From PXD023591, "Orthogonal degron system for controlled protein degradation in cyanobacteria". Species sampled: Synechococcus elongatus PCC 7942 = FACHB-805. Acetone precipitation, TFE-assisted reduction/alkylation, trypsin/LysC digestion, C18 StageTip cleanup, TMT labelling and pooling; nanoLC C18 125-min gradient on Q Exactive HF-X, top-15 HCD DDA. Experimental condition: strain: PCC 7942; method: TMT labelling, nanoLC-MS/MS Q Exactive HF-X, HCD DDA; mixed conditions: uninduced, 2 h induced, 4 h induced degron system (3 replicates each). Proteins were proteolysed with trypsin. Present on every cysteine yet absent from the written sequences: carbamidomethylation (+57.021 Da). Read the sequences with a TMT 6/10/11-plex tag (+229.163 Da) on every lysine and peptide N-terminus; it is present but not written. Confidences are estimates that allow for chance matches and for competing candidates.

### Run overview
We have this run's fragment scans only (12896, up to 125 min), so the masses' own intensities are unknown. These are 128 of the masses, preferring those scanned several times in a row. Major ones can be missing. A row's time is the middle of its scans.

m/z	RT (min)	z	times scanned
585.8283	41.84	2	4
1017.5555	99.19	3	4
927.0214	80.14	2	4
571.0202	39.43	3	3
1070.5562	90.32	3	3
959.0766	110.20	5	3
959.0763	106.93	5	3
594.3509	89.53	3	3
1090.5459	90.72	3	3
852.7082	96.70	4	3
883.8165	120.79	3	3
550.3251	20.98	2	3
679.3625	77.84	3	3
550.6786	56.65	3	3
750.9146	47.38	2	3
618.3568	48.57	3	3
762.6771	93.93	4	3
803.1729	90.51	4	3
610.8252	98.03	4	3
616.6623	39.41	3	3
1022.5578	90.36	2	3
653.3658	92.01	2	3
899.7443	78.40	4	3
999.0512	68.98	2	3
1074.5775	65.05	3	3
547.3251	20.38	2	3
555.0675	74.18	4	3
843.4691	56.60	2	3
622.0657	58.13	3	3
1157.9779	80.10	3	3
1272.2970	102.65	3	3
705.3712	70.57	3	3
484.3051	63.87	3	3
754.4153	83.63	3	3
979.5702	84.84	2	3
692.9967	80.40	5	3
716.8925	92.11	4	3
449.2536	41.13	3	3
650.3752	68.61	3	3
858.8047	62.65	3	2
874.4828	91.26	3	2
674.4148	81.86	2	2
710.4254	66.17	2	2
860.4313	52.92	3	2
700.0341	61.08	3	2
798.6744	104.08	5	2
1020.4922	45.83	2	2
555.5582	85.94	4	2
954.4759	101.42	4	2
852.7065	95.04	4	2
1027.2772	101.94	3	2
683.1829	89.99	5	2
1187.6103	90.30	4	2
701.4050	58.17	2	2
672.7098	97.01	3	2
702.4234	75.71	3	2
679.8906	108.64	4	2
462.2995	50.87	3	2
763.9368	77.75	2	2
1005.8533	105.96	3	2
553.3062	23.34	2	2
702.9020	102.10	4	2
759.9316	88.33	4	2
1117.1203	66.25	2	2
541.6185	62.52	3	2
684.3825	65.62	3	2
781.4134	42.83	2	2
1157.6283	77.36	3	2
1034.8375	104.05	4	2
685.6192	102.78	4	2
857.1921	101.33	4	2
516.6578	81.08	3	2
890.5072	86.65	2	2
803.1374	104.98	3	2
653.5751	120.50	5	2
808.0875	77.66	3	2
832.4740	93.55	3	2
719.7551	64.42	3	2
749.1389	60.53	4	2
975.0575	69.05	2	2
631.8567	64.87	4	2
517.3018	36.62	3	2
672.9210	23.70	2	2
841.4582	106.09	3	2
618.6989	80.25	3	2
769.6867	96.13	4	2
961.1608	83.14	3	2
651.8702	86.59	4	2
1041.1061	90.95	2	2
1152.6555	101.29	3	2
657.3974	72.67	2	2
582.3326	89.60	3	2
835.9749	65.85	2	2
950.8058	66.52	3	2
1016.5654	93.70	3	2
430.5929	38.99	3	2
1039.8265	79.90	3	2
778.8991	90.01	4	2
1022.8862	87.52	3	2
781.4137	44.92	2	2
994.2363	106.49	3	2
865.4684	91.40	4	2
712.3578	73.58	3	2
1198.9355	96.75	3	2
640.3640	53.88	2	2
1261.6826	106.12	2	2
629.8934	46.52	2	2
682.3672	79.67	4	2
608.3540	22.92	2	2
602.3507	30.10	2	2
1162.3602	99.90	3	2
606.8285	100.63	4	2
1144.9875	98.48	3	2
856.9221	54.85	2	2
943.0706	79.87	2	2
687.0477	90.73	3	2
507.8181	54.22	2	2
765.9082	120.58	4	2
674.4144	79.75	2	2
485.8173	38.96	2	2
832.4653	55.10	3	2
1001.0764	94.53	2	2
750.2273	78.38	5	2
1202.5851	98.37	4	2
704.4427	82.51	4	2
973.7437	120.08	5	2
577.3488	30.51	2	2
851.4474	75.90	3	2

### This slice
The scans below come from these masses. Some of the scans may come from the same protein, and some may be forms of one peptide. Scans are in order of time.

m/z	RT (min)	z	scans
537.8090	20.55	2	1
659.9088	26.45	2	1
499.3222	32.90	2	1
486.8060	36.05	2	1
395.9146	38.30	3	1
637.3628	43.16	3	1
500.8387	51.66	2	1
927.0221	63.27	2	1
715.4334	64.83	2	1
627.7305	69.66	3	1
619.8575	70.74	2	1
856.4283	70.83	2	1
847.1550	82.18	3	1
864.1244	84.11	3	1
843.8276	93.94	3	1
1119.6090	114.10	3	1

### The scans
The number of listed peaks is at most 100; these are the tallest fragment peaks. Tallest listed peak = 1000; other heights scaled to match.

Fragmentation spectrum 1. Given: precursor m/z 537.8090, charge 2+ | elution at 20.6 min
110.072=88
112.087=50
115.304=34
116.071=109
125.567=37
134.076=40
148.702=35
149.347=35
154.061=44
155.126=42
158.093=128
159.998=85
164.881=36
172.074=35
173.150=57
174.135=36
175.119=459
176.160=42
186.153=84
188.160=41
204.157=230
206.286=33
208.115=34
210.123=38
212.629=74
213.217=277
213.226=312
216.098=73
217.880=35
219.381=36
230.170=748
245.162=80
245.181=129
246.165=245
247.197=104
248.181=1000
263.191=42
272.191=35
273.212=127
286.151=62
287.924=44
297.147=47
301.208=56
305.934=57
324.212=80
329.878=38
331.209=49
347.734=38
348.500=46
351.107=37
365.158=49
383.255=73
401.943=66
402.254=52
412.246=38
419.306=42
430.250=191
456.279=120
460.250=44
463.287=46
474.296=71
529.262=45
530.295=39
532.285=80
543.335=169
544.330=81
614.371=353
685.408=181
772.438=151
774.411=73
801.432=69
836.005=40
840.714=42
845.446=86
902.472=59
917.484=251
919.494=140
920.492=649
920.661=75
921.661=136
Suggested sequence: AELAASQR
Est. probability: 99%
Peaks accounted for:
112.087: imm(R-17)
158.093: y1-17
175.119: y1
230.170: intact tag
273.212: a1
286.151: y2-17
301.208: b1
402.254: a2
430.250: b2
532.285: y5
543.335: b3
614.371: b4
685.408: b5
772.438: b6
774.411: y7

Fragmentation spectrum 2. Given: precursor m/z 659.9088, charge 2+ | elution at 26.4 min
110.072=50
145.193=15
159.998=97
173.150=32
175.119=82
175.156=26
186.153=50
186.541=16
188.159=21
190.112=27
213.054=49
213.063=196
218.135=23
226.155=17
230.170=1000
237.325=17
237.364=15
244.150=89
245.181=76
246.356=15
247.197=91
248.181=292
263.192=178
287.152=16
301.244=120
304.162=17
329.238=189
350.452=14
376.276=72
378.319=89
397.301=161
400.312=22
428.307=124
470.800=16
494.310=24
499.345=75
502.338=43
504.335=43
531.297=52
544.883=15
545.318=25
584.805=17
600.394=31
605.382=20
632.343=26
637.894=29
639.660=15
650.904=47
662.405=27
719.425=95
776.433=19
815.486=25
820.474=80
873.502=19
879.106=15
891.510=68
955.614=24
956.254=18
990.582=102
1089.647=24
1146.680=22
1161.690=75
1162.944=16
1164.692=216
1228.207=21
Suggested sequence: VVATGGTQK
Est. probability: 99%
Peaks accounted for:
230.170: intact tag
301.244: a1
329.238: b1
376.276: y1
400.312: a2
428.307: b2
499.345: b3
504.335: y2
600.394: b4
605.382: y3
650.904: precursor-18^2
662.405: y4
719.425: y5
815.486: b7
820.474: y6
873.502: y7-18
891.510: y7
990.582: y8

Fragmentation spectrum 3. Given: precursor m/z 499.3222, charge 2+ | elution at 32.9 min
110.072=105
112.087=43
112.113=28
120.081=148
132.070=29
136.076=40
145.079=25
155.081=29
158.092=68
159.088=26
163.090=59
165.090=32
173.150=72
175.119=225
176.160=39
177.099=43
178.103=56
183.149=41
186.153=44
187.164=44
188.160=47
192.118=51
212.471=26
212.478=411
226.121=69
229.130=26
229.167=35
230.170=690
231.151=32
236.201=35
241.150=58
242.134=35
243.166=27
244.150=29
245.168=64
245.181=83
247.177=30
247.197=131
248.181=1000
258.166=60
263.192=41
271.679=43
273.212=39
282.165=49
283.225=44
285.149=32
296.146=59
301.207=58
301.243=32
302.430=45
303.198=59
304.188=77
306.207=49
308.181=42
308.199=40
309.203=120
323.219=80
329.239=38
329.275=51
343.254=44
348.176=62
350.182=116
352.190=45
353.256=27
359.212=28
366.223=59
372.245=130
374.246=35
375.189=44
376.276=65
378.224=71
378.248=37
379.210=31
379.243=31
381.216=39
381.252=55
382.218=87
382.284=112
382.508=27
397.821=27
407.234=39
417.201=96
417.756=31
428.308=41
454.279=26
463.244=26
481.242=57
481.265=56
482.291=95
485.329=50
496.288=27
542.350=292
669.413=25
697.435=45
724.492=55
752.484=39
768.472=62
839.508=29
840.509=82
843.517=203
Suggested sequence: AAIGPIAR
Est. probability: 90%
Peaks accounted for:
112.087: imm(R-17)
158.092: y1-17
175.119: y1
229.130: y2-17
230.170: intact tag
273.212: a1
301.207: b1
372.245: b2
485.329: b3
496.288: y5-17
542.350: b4
697.435: y7
724.492: a6
752.484: b6

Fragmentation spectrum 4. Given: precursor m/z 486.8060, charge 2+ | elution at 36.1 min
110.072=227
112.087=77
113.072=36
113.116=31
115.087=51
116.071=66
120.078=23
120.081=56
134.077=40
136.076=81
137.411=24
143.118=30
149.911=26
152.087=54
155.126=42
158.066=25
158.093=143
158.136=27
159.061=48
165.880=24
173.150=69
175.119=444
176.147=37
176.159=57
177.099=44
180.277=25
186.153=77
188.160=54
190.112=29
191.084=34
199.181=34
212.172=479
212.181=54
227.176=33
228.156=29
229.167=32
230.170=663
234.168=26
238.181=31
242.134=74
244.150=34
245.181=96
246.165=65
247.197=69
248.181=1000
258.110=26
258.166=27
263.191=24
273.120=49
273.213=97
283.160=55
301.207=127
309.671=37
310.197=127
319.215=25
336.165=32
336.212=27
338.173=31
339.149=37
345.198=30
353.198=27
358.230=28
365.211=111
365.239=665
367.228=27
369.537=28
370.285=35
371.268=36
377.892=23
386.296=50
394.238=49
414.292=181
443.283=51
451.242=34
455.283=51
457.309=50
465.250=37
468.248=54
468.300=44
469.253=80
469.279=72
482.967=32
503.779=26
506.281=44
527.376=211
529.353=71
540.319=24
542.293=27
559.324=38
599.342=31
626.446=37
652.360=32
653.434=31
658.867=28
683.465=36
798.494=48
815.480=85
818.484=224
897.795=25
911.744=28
Suggested sequence: AILVGDR
Est. probability: 99%
Peaks accounted for:
112.087: imm(R-17)
158.093: y1-17
175.119: y1
230.170: intact tag
273.120: y2-17
273.213: a1
301.207: b1
386.296: a2
414.292: b2
527.376: b3
542.293: y5-17
559.324: y5
626.446: b4
683.465: b5
798.494: b6

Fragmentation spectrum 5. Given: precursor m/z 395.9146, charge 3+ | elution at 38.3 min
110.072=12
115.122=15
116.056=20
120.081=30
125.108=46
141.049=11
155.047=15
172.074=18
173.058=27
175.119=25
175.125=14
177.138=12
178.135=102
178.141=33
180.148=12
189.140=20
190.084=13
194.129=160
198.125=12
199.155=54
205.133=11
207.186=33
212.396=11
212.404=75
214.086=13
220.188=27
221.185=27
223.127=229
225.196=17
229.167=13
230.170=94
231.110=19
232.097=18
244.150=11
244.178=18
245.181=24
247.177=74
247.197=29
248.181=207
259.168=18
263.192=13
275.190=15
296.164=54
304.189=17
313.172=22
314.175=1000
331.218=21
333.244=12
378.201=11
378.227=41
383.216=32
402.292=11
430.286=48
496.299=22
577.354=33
Suggested sequence: TVFIIAHR
Est. probability: 90%
Peaks accounted for:
110.072: imm(H)
120.081: imm(F)
175.119: y1
230.170: intact tag
331.218: b1
383.216: y3
402.292: a2
430.286: b2
496.299: y4
577.354: b3

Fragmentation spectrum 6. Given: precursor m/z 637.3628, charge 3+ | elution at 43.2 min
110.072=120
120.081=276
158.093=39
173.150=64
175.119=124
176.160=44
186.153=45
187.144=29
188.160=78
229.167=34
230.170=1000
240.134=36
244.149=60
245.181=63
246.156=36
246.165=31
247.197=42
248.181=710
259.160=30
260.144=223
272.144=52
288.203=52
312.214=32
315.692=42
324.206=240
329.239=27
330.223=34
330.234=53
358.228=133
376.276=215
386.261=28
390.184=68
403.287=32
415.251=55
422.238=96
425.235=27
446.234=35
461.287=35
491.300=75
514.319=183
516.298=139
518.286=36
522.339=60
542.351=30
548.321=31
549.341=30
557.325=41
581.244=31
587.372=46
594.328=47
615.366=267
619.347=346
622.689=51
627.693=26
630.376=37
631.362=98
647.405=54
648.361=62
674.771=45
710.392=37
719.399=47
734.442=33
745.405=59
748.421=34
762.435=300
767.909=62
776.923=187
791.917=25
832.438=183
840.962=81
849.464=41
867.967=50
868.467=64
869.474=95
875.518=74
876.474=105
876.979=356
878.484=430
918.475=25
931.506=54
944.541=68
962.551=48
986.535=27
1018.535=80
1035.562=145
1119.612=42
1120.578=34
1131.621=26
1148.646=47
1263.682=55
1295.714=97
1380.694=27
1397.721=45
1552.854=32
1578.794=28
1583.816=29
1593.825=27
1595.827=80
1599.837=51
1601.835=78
Suggested sequence: QGTVFISVSDRDK
Est. probability: 99%
Peaks accounted for:
120.081: imm(F)
230.170: intact tag
246.156: y2^2
315.692: y3-17^2
324.206: y3^2
330.234: a1
358.228: b1
376.276: y1
415.251: b2
425.235: y5^2
491.300: y2
516.298: b3
518.286: y7^2
587.372: a4
615.366: b4
630.376: y3-17
631.362: precursor-18^3
647.405: y3
648.361: y9^2
710.392: b11^2
734.442: a5
745.405: b5-17
748.421: y11^2
762.435: b5
767.909: b12^2
776.923: y12^2
832.438: y5-17
849.464: y5
875.518: b6
931.506: y6-17
944.541: b7-18
962.551: b7
1018.535: y7-17
1035.562: y7
1131.621: b9-17
1148.646: b9
1263.682: b10
1295.714: y9
1552.854: y12

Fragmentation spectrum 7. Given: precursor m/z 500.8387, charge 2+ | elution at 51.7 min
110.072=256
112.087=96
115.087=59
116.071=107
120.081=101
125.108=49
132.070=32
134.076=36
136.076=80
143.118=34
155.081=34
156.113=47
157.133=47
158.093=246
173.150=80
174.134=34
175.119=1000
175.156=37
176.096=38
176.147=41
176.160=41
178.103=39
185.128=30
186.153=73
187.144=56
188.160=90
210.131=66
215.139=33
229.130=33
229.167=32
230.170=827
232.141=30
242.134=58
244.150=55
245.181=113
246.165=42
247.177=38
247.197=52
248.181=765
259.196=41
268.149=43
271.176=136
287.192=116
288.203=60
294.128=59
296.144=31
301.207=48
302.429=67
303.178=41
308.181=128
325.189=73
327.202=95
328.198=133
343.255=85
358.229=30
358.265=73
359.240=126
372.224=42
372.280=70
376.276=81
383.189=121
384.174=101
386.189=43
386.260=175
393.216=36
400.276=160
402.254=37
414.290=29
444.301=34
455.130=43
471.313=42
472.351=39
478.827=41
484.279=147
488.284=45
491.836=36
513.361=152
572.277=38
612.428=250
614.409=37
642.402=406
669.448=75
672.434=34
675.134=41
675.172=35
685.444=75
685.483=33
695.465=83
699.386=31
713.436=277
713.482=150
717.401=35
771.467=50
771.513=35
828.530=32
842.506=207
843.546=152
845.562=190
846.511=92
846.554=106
Suggested sequence: GVLLTIR
Est. probability: 60%
Other candidates: none of these [40%]
Peaks accounted for:
112.087: imm(R-17)
158.093: y1-17
175.119: y1
230.170: intact tag
259.196: a1
271.176: y2-17
287.192: b1
288.203: y2
358.265: a2
372.224: y3-17
386.260: b2
491.836: precursor-18^2
612.428: b4
685.483: a5
695.465: b5-18
713.482: b5
Probably mixed in: GLLEAIR (2+, m/z 500.82): y3 359.240, b2 400.276, y4 488.284, b3 513.361, b4 642.402, b5 713.436

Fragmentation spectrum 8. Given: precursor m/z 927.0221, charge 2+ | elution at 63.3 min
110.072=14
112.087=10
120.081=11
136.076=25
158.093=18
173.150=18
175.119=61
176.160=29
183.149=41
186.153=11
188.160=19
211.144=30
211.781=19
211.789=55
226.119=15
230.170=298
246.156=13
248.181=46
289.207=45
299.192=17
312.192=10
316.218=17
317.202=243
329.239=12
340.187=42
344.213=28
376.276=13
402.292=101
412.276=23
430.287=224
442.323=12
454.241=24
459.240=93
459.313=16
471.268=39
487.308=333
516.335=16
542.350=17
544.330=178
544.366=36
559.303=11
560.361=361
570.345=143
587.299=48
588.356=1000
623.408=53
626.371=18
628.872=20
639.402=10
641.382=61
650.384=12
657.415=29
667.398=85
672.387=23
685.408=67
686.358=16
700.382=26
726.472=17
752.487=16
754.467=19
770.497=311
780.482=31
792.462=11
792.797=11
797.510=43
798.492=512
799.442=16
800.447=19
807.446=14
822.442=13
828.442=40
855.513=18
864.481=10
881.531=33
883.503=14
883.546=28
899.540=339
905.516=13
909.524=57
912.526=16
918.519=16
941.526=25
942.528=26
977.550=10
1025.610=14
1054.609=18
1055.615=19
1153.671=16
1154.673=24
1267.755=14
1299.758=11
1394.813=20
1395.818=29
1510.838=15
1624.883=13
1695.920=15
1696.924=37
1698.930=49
Suggested sequence: NDQIQLIINTPAGAR
Est. probability: 90%
Peaks accounted for:
112.087: imm(R-17)
158.093: y1-17
175.119: y1
230.170: intact tag
246.156: y2
316.218: a1
344.213: b1
454.241: y5-17
459.240: b2
471.268: y5
559.303: a3
587.299: b3
672.387: a4
686.358: y7
700.382: b4
799.442: y8
800.447: a5
828.442: b5
912.526: y9
918.519: precursor-17^2
941.526: b6
942.528: b6+i
1025.610: y10
1054.609: b7
1055.615: b7+i
1153.671: y11
1394.813: y13
1395.818: y13+i

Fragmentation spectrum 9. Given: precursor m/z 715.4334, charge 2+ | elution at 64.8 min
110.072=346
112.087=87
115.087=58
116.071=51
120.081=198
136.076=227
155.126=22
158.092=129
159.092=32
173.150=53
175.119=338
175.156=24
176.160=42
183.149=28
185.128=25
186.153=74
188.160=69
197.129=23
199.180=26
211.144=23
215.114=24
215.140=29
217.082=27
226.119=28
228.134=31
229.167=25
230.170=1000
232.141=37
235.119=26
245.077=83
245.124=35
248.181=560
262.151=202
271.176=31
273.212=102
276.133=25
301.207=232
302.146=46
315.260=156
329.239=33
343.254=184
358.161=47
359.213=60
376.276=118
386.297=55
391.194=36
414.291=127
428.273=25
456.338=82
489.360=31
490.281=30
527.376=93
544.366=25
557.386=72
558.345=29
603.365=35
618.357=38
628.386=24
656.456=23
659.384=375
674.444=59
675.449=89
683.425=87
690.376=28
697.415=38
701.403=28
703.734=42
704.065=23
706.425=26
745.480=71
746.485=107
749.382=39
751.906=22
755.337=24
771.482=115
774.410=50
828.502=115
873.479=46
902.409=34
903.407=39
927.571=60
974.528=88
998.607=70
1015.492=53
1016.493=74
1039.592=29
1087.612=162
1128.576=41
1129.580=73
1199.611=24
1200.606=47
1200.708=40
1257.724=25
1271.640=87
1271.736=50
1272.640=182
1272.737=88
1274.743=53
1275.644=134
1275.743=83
Suggested sequence: ILTVDGVAISGR
Est. probability: 99%
Peaks accounted for:
112.087: imm(R-17)
158.092: y1-17
175.119: y1
215.114: y2-17
228.134: internal GVA
230.170: intact tag
232.141: y2
302.146: y3-17
315.260: a1
343.254: b1
456.338: b2
557.386: b3
656.456: b4
659.384: y7
706.425: precursor-18^2
771.482: b5
774.410: y8
828.502: b6
873.479: y9
927.571: b7
974.528: y10
998.607: b8
1087.612: y11
Probably mixed in: AILFAYEESR (2+, m/z 714.39): y2 262.151, y3 391.194, b2 414.291, b3 527.376, b4 674.444, b5 745.480

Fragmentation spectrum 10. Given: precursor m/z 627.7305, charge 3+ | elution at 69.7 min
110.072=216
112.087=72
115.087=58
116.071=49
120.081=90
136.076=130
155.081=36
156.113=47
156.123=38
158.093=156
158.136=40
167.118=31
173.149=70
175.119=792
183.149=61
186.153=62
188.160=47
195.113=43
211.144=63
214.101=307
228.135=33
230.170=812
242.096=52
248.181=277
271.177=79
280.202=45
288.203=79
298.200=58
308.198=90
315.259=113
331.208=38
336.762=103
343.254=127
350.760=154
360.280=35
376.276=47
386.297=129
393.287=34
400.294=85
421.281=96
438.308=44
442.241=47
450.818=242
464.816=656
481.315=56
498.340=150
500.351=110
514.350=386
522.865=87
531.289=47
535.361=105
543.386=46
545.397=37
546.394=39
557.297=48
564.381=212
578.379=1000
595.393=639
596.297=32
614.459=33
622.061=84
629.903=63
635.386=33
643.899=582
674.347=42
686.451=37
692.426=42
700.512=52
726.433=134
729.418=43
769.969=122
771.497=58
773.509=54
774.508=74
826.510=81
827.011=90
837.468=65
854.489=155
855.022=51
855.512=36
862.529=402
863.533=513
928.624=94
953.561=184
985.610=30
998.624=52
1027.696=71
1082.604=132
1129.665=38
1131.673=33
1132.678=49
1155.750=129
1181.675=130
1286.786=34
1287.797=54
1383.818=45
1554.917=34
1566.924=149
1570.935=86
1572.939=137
Suggested sequence: LKVEVQMPPLLR
Est. probability: 99%
Peaks accounted for:
112.087: imm(R-17)
158.093: y1-17
167.118: internal PP-28
175.119: y1
183.149: internal PL-28
195.113: internal PP
211.144: internal PL
228.135: internal VQ
230.170: intact tag
271.177: y2-17
288.203: y2
298.200: y5^2
308.198: internal PPL
315.259: a1
343.254: b1
350.760: b2^2
400.294: b3^2
421.281: internal PPLL
464.816: b4^2
481.315: y4-17
498.340: y4
514.350: b5^2
578.379: b6^2
595.393: y5
622.061: precursor-17^3
635.386: b7-17^2
643.899: b7^2
692.426: b8^2
700.512: b2
726.433: y6
769.969: y11^2
837.468: y7-17
854.489: y7
928.624: b4
953.561: y8
1027.696: b5
1082.604: y9
1155.750: b6
1181.675: y10
1286.786: b7

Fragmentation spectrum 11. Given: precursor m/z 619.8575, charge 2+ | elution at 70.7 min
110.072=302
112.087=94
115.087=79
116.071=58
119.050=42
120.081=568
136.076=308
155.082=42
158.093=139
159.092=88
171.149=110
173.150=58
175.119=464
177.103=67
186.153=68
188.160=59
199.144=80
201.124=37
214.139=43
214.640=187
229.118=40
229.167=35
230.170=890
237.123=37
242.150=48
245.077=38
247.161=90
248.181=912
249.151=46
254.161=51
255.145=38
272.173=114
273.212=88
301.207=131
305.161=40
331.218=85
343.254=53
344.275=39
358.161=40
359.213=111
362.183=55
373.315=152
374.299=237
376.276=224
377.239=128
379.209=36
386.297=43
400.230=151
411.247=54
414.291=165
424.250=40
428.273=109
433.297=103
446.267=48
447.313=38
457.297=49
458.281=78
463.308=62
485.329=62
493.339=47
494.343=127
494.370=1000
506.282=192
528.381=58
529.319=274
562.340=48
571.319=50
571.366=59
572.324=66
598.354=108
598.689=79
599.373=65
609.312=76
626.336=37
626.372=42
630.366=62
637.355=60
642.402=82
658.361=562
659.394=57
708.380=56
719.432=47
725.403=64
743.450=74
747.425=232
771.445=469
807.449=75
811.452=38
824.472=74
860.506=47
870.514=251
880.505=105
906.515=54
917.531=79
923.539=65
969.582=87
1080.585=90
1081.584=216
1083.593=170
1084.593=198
Suggested sequence: EFLQLGFR
Est. probability: 99%
Peaks accounted for:
112.087: imm(R-17)
120.081: imm(F)
158.093: y1-17
175.119: y1
230.170: intact tag
305.161: y2-17
331.218: a1
359.213: b1
362.183: y3-17
379.209: y3
506.282: b2
719.432: a4
747.425: b4
860.506: b5
880.505: y7
917.531: b6
Probably mixed in: AIDELVVVVM[+15.9949]DRPR (3+, m/z 619.69): y2 272.173, b2 414.291, y3 428.273, b3 529.319, b4 658.361, b5 771.445, b6 870.514, b7 969.582

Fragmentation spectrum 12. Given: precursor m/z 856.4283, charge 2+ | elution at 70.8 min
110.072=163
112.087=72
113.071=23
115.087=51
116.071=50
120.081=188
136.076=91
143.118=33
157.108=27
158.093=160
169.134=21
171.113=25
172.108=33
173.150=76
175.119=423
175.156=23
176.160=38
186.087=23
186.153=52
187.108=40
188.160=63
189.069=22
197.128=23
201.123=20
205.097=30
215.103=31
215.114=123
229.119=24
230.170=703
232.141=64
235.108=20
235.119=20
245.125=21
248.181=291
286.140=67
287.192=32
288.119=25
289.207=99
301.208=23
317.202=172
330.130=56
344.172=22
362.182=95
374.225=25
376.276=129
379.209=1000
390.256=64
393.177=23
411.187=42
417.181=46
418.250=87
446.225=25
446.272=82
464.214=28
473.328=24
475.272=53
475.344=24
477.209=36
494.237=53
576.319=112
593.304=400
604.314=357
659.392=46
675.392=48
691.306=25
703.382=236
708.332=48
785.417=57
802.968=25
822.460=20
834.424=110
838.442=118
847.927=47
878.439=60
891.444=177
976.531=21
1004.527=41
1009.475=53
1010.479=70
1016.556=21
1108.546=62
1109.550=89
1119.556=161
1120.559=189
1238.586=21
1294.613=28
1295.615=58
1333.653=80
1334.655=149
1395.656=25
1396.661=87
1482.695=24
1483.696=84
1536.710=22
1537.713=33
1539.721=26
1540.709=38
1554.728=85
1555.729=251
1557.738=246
Suggested sequence: STGEVMGIDVDFGR
Est. probability: 99%
Peaks accounted for:
112.087: imm(R-17)
120.081: imm(F)
143.118: internal GI-28
157.108: y1-18
158.093: y1-17
171.113: internal GI
175.119: y1
187.108: internal DV-28
189.069: internal MG
201.123: internal EV-28
205.097: internal FG
215.103: internal DV
215.114: y2-17
229.119: internal EV
230.170: intact tag
232.141: y2
286.140: internal GEV
288.119: internal TGE
289.207: a1
317.202: b1
330.130: internal DVD
362.182: y3-17
379.209: y3
390.256: a2
417.181: internal GEVM
418.250: b2
475.272: b3
477.209: y4-17
494.237: y4
576.319: a4
593.304: y5
604.314: b4
675.392: a5
691.306: y6-17
703.382: b5
708.332: y6
834.424: b6
878.439: y8
891.444: b7
976.531: a8
1004.527: b8
1009.475: y9
1108.546: y10
1119.556: b9
1120.559: b9+i
1294.613: y12
1333.653: b11
1395.656: y13

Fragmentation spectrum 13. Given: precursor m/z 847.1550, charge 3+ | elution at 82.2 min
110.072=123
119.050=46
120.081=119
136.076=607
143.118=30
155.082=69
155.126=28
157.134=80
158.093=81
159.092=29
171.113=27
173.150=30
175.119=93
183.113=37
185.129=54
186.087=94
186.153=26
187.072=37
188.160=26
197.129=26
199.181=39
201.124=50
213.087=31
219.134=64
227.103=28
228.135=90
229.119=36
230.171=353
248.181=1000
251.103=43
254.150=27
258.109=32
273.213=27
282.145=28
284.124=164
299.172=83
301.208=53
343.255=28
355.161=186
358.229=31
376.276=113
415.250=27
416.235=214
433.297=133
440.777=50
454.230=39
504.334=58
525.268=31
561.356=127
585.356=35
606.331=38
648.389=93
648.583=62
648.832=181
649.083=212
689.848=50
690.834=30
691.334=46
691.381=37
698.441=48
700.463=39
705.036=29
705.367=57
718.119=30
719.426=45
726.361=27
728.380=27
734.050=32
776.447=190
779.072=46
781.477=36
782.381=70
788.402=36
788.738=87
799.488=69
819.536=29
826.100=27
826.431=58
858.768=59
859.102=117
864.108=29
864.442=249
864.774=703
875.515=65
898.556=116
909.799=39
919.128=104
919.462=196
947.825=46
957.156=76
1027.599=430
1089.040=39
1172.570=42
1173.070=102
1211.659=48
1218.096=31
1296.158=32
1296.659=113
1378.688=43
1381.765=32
Suggested sequence: QLNLTVEPGEAVALVGASGAGK
Est. probability: 99%
Peaks accounted for:
230.171: intact tag
358.229: b1
376.276: y1
433.297: y2
504.334: y3
561.356: y4
585.356: b3
648.389: y5
698.441: b4
719.426: y6
776.447: y7
781.477: b5-18
799.488: b5
875.515: y8
898.556: b6
1027.599: b7
1381.765: b11

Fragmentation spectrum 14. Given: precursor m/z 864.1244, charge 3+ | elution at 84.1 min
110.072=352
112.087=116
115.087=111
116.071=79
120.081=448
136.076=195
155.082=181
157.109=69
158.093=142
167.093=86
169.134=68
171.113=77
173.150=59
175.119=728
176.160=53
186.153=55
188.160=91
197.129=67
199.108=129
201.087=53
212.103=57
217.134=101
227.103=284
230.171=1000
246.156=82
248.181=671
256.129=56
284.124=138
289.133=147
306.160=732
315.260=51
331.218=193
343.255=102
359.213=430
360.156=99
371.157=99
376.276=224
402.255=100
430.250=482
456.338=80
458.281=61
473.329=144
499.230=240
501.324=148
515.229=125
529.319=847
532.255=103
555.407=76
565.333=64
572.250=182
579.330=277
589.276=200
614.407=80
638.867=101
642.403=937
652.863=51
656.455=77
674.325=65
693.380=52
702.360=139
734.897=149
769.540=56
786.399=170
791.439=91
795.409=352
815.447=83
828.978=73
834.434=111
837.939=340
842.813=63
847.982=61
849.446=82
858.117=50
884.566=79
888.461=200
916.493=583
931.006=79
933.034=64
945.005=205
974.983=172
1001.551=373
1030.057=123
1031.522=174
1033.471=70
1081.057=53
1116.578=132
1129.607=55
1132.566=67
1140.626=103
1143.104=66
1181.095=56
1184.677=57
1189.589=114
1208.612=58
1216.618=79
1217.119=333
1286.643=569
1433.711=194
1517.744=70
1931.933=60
Suggested sequence: EAVLPFDRFPGTDTLLGPEMR
Est. probability: 99%
Peaks accounted for:
112.087: imm(R-17)
120.081: imm(F)
155.082: internal PG
157.109: y1-18
158.093: y1-17
171.113: internal AV
175.119: y1
199.108: internal PE-28
227.103: internal PE
230.171: intact tag
256.129: internal PGT
284.124: internal GPE
289.133: y2-17
306.160: y2
331.218: a1
359.213: b1
360.156: internal PFD
371.157: internal PGTD
402.255: a2
430.250: b2
501.324: a3
515.229: y4-17
529.319: b3
532.255: y4
572.250: y5-17
579.330: b8^2
589.276: y5
614.407: a4
642.403: b4
652.863: b9^2
702.360: y6
786.399: y14-18^2
795.409: y14^2
815.447: y7
837.939: b13^2
858.117: precursor-18^3
888.461: b14^2
916.493: y8
945.005: b15^2
974.983: y17^2
1001.551: b7
1030.057: b17^2
1031.522: y9
1081.057: y19^2
1116.578: y20^2
1132.566: y10
1140.626: b8-17
1143.104: b19^2
1189.589: y11
1286.643: y12
1433.711: y13
1931.933: y17-17

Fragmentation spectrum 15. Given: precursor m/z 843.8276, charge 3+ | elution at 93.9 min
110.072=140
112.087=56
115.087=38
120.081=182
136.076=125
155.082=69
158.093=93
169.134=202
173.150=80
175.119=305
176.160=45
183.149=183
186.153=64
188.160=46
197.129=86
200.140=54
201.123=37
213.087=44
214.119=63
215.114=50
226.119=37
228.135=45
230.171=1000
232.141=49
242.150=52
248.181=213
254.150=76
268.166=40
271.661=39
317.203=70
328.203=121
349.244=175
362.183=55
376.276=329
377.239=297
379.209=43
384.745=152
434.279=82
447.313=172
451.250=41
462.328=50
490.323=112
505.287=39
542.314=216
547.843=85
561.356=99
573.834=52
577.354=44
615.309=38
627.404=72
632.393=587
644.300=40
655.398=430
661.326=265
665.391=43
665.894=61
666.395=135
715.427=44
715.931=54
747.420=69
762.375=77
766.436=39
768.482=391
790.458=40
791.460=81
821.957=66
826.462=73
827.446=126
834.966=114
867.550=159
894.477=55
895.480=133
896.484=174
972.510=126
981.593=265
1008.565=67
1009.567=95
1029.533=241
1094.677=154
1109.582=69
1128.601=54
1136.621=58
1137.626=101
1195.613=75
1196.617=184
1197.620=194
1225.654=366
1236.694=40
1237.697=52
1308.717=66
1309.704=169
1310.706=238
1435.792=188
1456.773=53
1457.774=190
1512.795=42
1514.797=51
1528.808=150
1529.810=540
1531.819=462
Suggested sequence: SPQLLVNLPIPVGPLTPSSNTR
Est. probability: 99%
Peaks accounted for:
112.087: imm(R-17)
158.093: y1-17
175.119: y1
230.171: intact tag
254.150: internal PVG
268.166: internal GPL
317.203: b1
542.314: b3
627.404: a4
644.300: y6-17
655.398: b4
661.326: y6
762.375: y7
768.482: b5
867.550: b6
972.510: y9
981.593: b7
1029.533: y10
1094.677: b8
1128.601: y11
1225.654: y12
1435.792: y14

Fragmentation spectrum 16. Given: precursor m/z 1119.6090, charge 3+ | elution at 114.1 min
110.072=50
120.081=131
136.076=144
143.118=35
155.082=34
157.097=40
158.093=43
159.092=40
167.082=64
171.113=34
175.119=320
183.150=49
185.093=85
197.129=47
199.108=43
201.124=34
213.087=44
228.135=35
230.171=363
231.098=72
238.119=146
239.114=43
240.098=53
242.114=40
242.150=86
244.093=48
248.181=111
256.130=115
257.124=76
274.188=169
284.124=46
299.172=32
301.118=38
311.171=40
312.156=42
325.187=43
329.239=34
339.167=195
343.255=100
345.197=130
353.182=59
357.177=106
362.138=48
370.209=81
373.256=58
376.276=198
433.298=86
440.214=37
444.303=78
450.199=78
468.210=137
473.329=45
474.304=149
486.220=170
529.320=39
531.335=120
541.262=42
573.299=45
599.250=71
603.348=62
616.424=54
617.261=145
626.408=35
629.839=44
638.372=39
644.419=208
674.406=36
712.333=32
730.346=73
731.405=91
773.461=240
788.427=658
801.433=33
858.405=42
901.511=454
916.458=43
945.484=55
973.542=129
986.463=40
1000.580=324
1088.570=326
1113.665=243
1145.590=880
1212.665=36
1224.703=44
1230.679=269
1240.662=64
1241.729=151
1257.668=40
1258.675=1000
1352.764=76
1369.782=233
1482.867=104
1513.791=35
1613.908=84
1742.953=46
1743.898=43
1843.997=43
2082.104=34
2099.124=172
Suggested sequence: LTSIEEADGIPSATEMIQQLVIGQETVVR
Est. probability: 90%
Peaks accounted for:
143.118: internal GI-28
157.097: internal PS-28
158.093: y1-17
167.082: internal PS-18
171.113: internal GI
175.119: y1
185.093: internal PS
201.124: internal SI
213.087: internal TE-18
230.171: intact tag
231.098: internal TE
238.119: internal PSA-18
242.150: internal IQ
244.093: internal ADG
256.130: internal PSA
257.124: internal QQ
274.188: y2
299.172: internal IGQ
343.255: b1
357.177: internal ADGI
362.138: internal TEM
370.209: internal IQQ
373.256: y3
444.303: b2
474.304: y4
486.220: internal PSATE
531.335: b3
603.348: y5
616.424: a4
617.261: internal PSATEM
626.408: b4-18
644.419: b4
731.405: y6
773.461: b5
788.427: y7
901.511: y8
973.542: b7
1000.580: y9
1088.570: b8
1113.665: y10
1145.590: b9
1224.703: y11-17
1230.679: a10
1240.662: b10-18
1241.729: y11
1258.675: b10
1352.764: y12-17
1369.782: y12
1482.867: y13
1513.791: b13
1613.908: y14
1742.953: y15
1743.898: b15
1843.997: y16
2082.104: y19-17
2099.124: y19

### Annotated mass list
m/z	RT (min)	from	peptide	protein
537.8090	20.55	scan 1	AELAASQR	carB
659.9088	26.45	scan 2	VVATGGTQK	carB
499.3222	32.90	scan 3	AAIGPIAR	carB
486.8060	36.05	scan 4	AILVGDR	Carboxyl-terminal-processing protease (Q31KQ9)
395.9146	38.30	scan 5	TVFIIAHR	ATPase (Q31S55)
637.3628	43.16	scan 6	QGTVFISVSDRDK	carB
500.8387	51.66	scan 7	GVLLTIR (uncertain)	DUF1997 domain-containing protein (Q31PV9), if the peptide is right
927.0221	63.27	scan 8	NDQIQLIINTPAGAR	carB
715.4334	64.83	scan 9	ILTVDGVAISGR	Carboxyl-terminal-processing protease (Q31KQ9)
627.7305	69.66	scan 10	LKVEVQMPPLLR	DUF1997 domain-containing protein (Q31PV9)
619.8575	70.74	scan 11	EFLQLGFR	carB
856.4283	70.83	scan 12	STGEVMGIDVDFGR	carB
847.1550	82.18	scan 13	QLNLTVEPGEAVALVGASGAGK	ATPase (Q31S55)
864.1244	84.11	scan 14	EAVLPFDRFPGTDTLLGPEMR	carB
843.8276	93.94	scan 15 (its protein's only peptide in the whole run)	SPQLLVNLPIPVGPLTPSSNTR	DUF3370 domain-containing protein (Q31N57) (rests on one peptide)
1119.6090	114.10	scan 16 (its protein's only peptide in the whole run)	LTSIEEADGIPSATEMIQQLVIGQETVVR	DNA-binding ferritin-like protein (Oxidative damage protectant)-like (Q31S28) (rests on one peptide)

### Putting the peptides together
- Scans 1, 2, 3, 6, 8, 11, 12 and 14: 8 peptides of Carbamoyl phosphate synthase large chain (carB, Q31QC6). These scans cover residues 915-949, 954-961, 965-1002 and 1030-1044 of its 1097 residues.
- Scans 4 and 9: 2 peptides of Carboxyl-terminal-processing protease (Synpcc7942_2330, Q31KQ9). These scans cover residues 147-158 and 322-328 of its 407 residues.
- Scans 5 and 13: 2 peptides of ATPase (Synpcc7942_0082, Q31S55). These scans cover residues 362-383 and 531-538 of its 582 residues.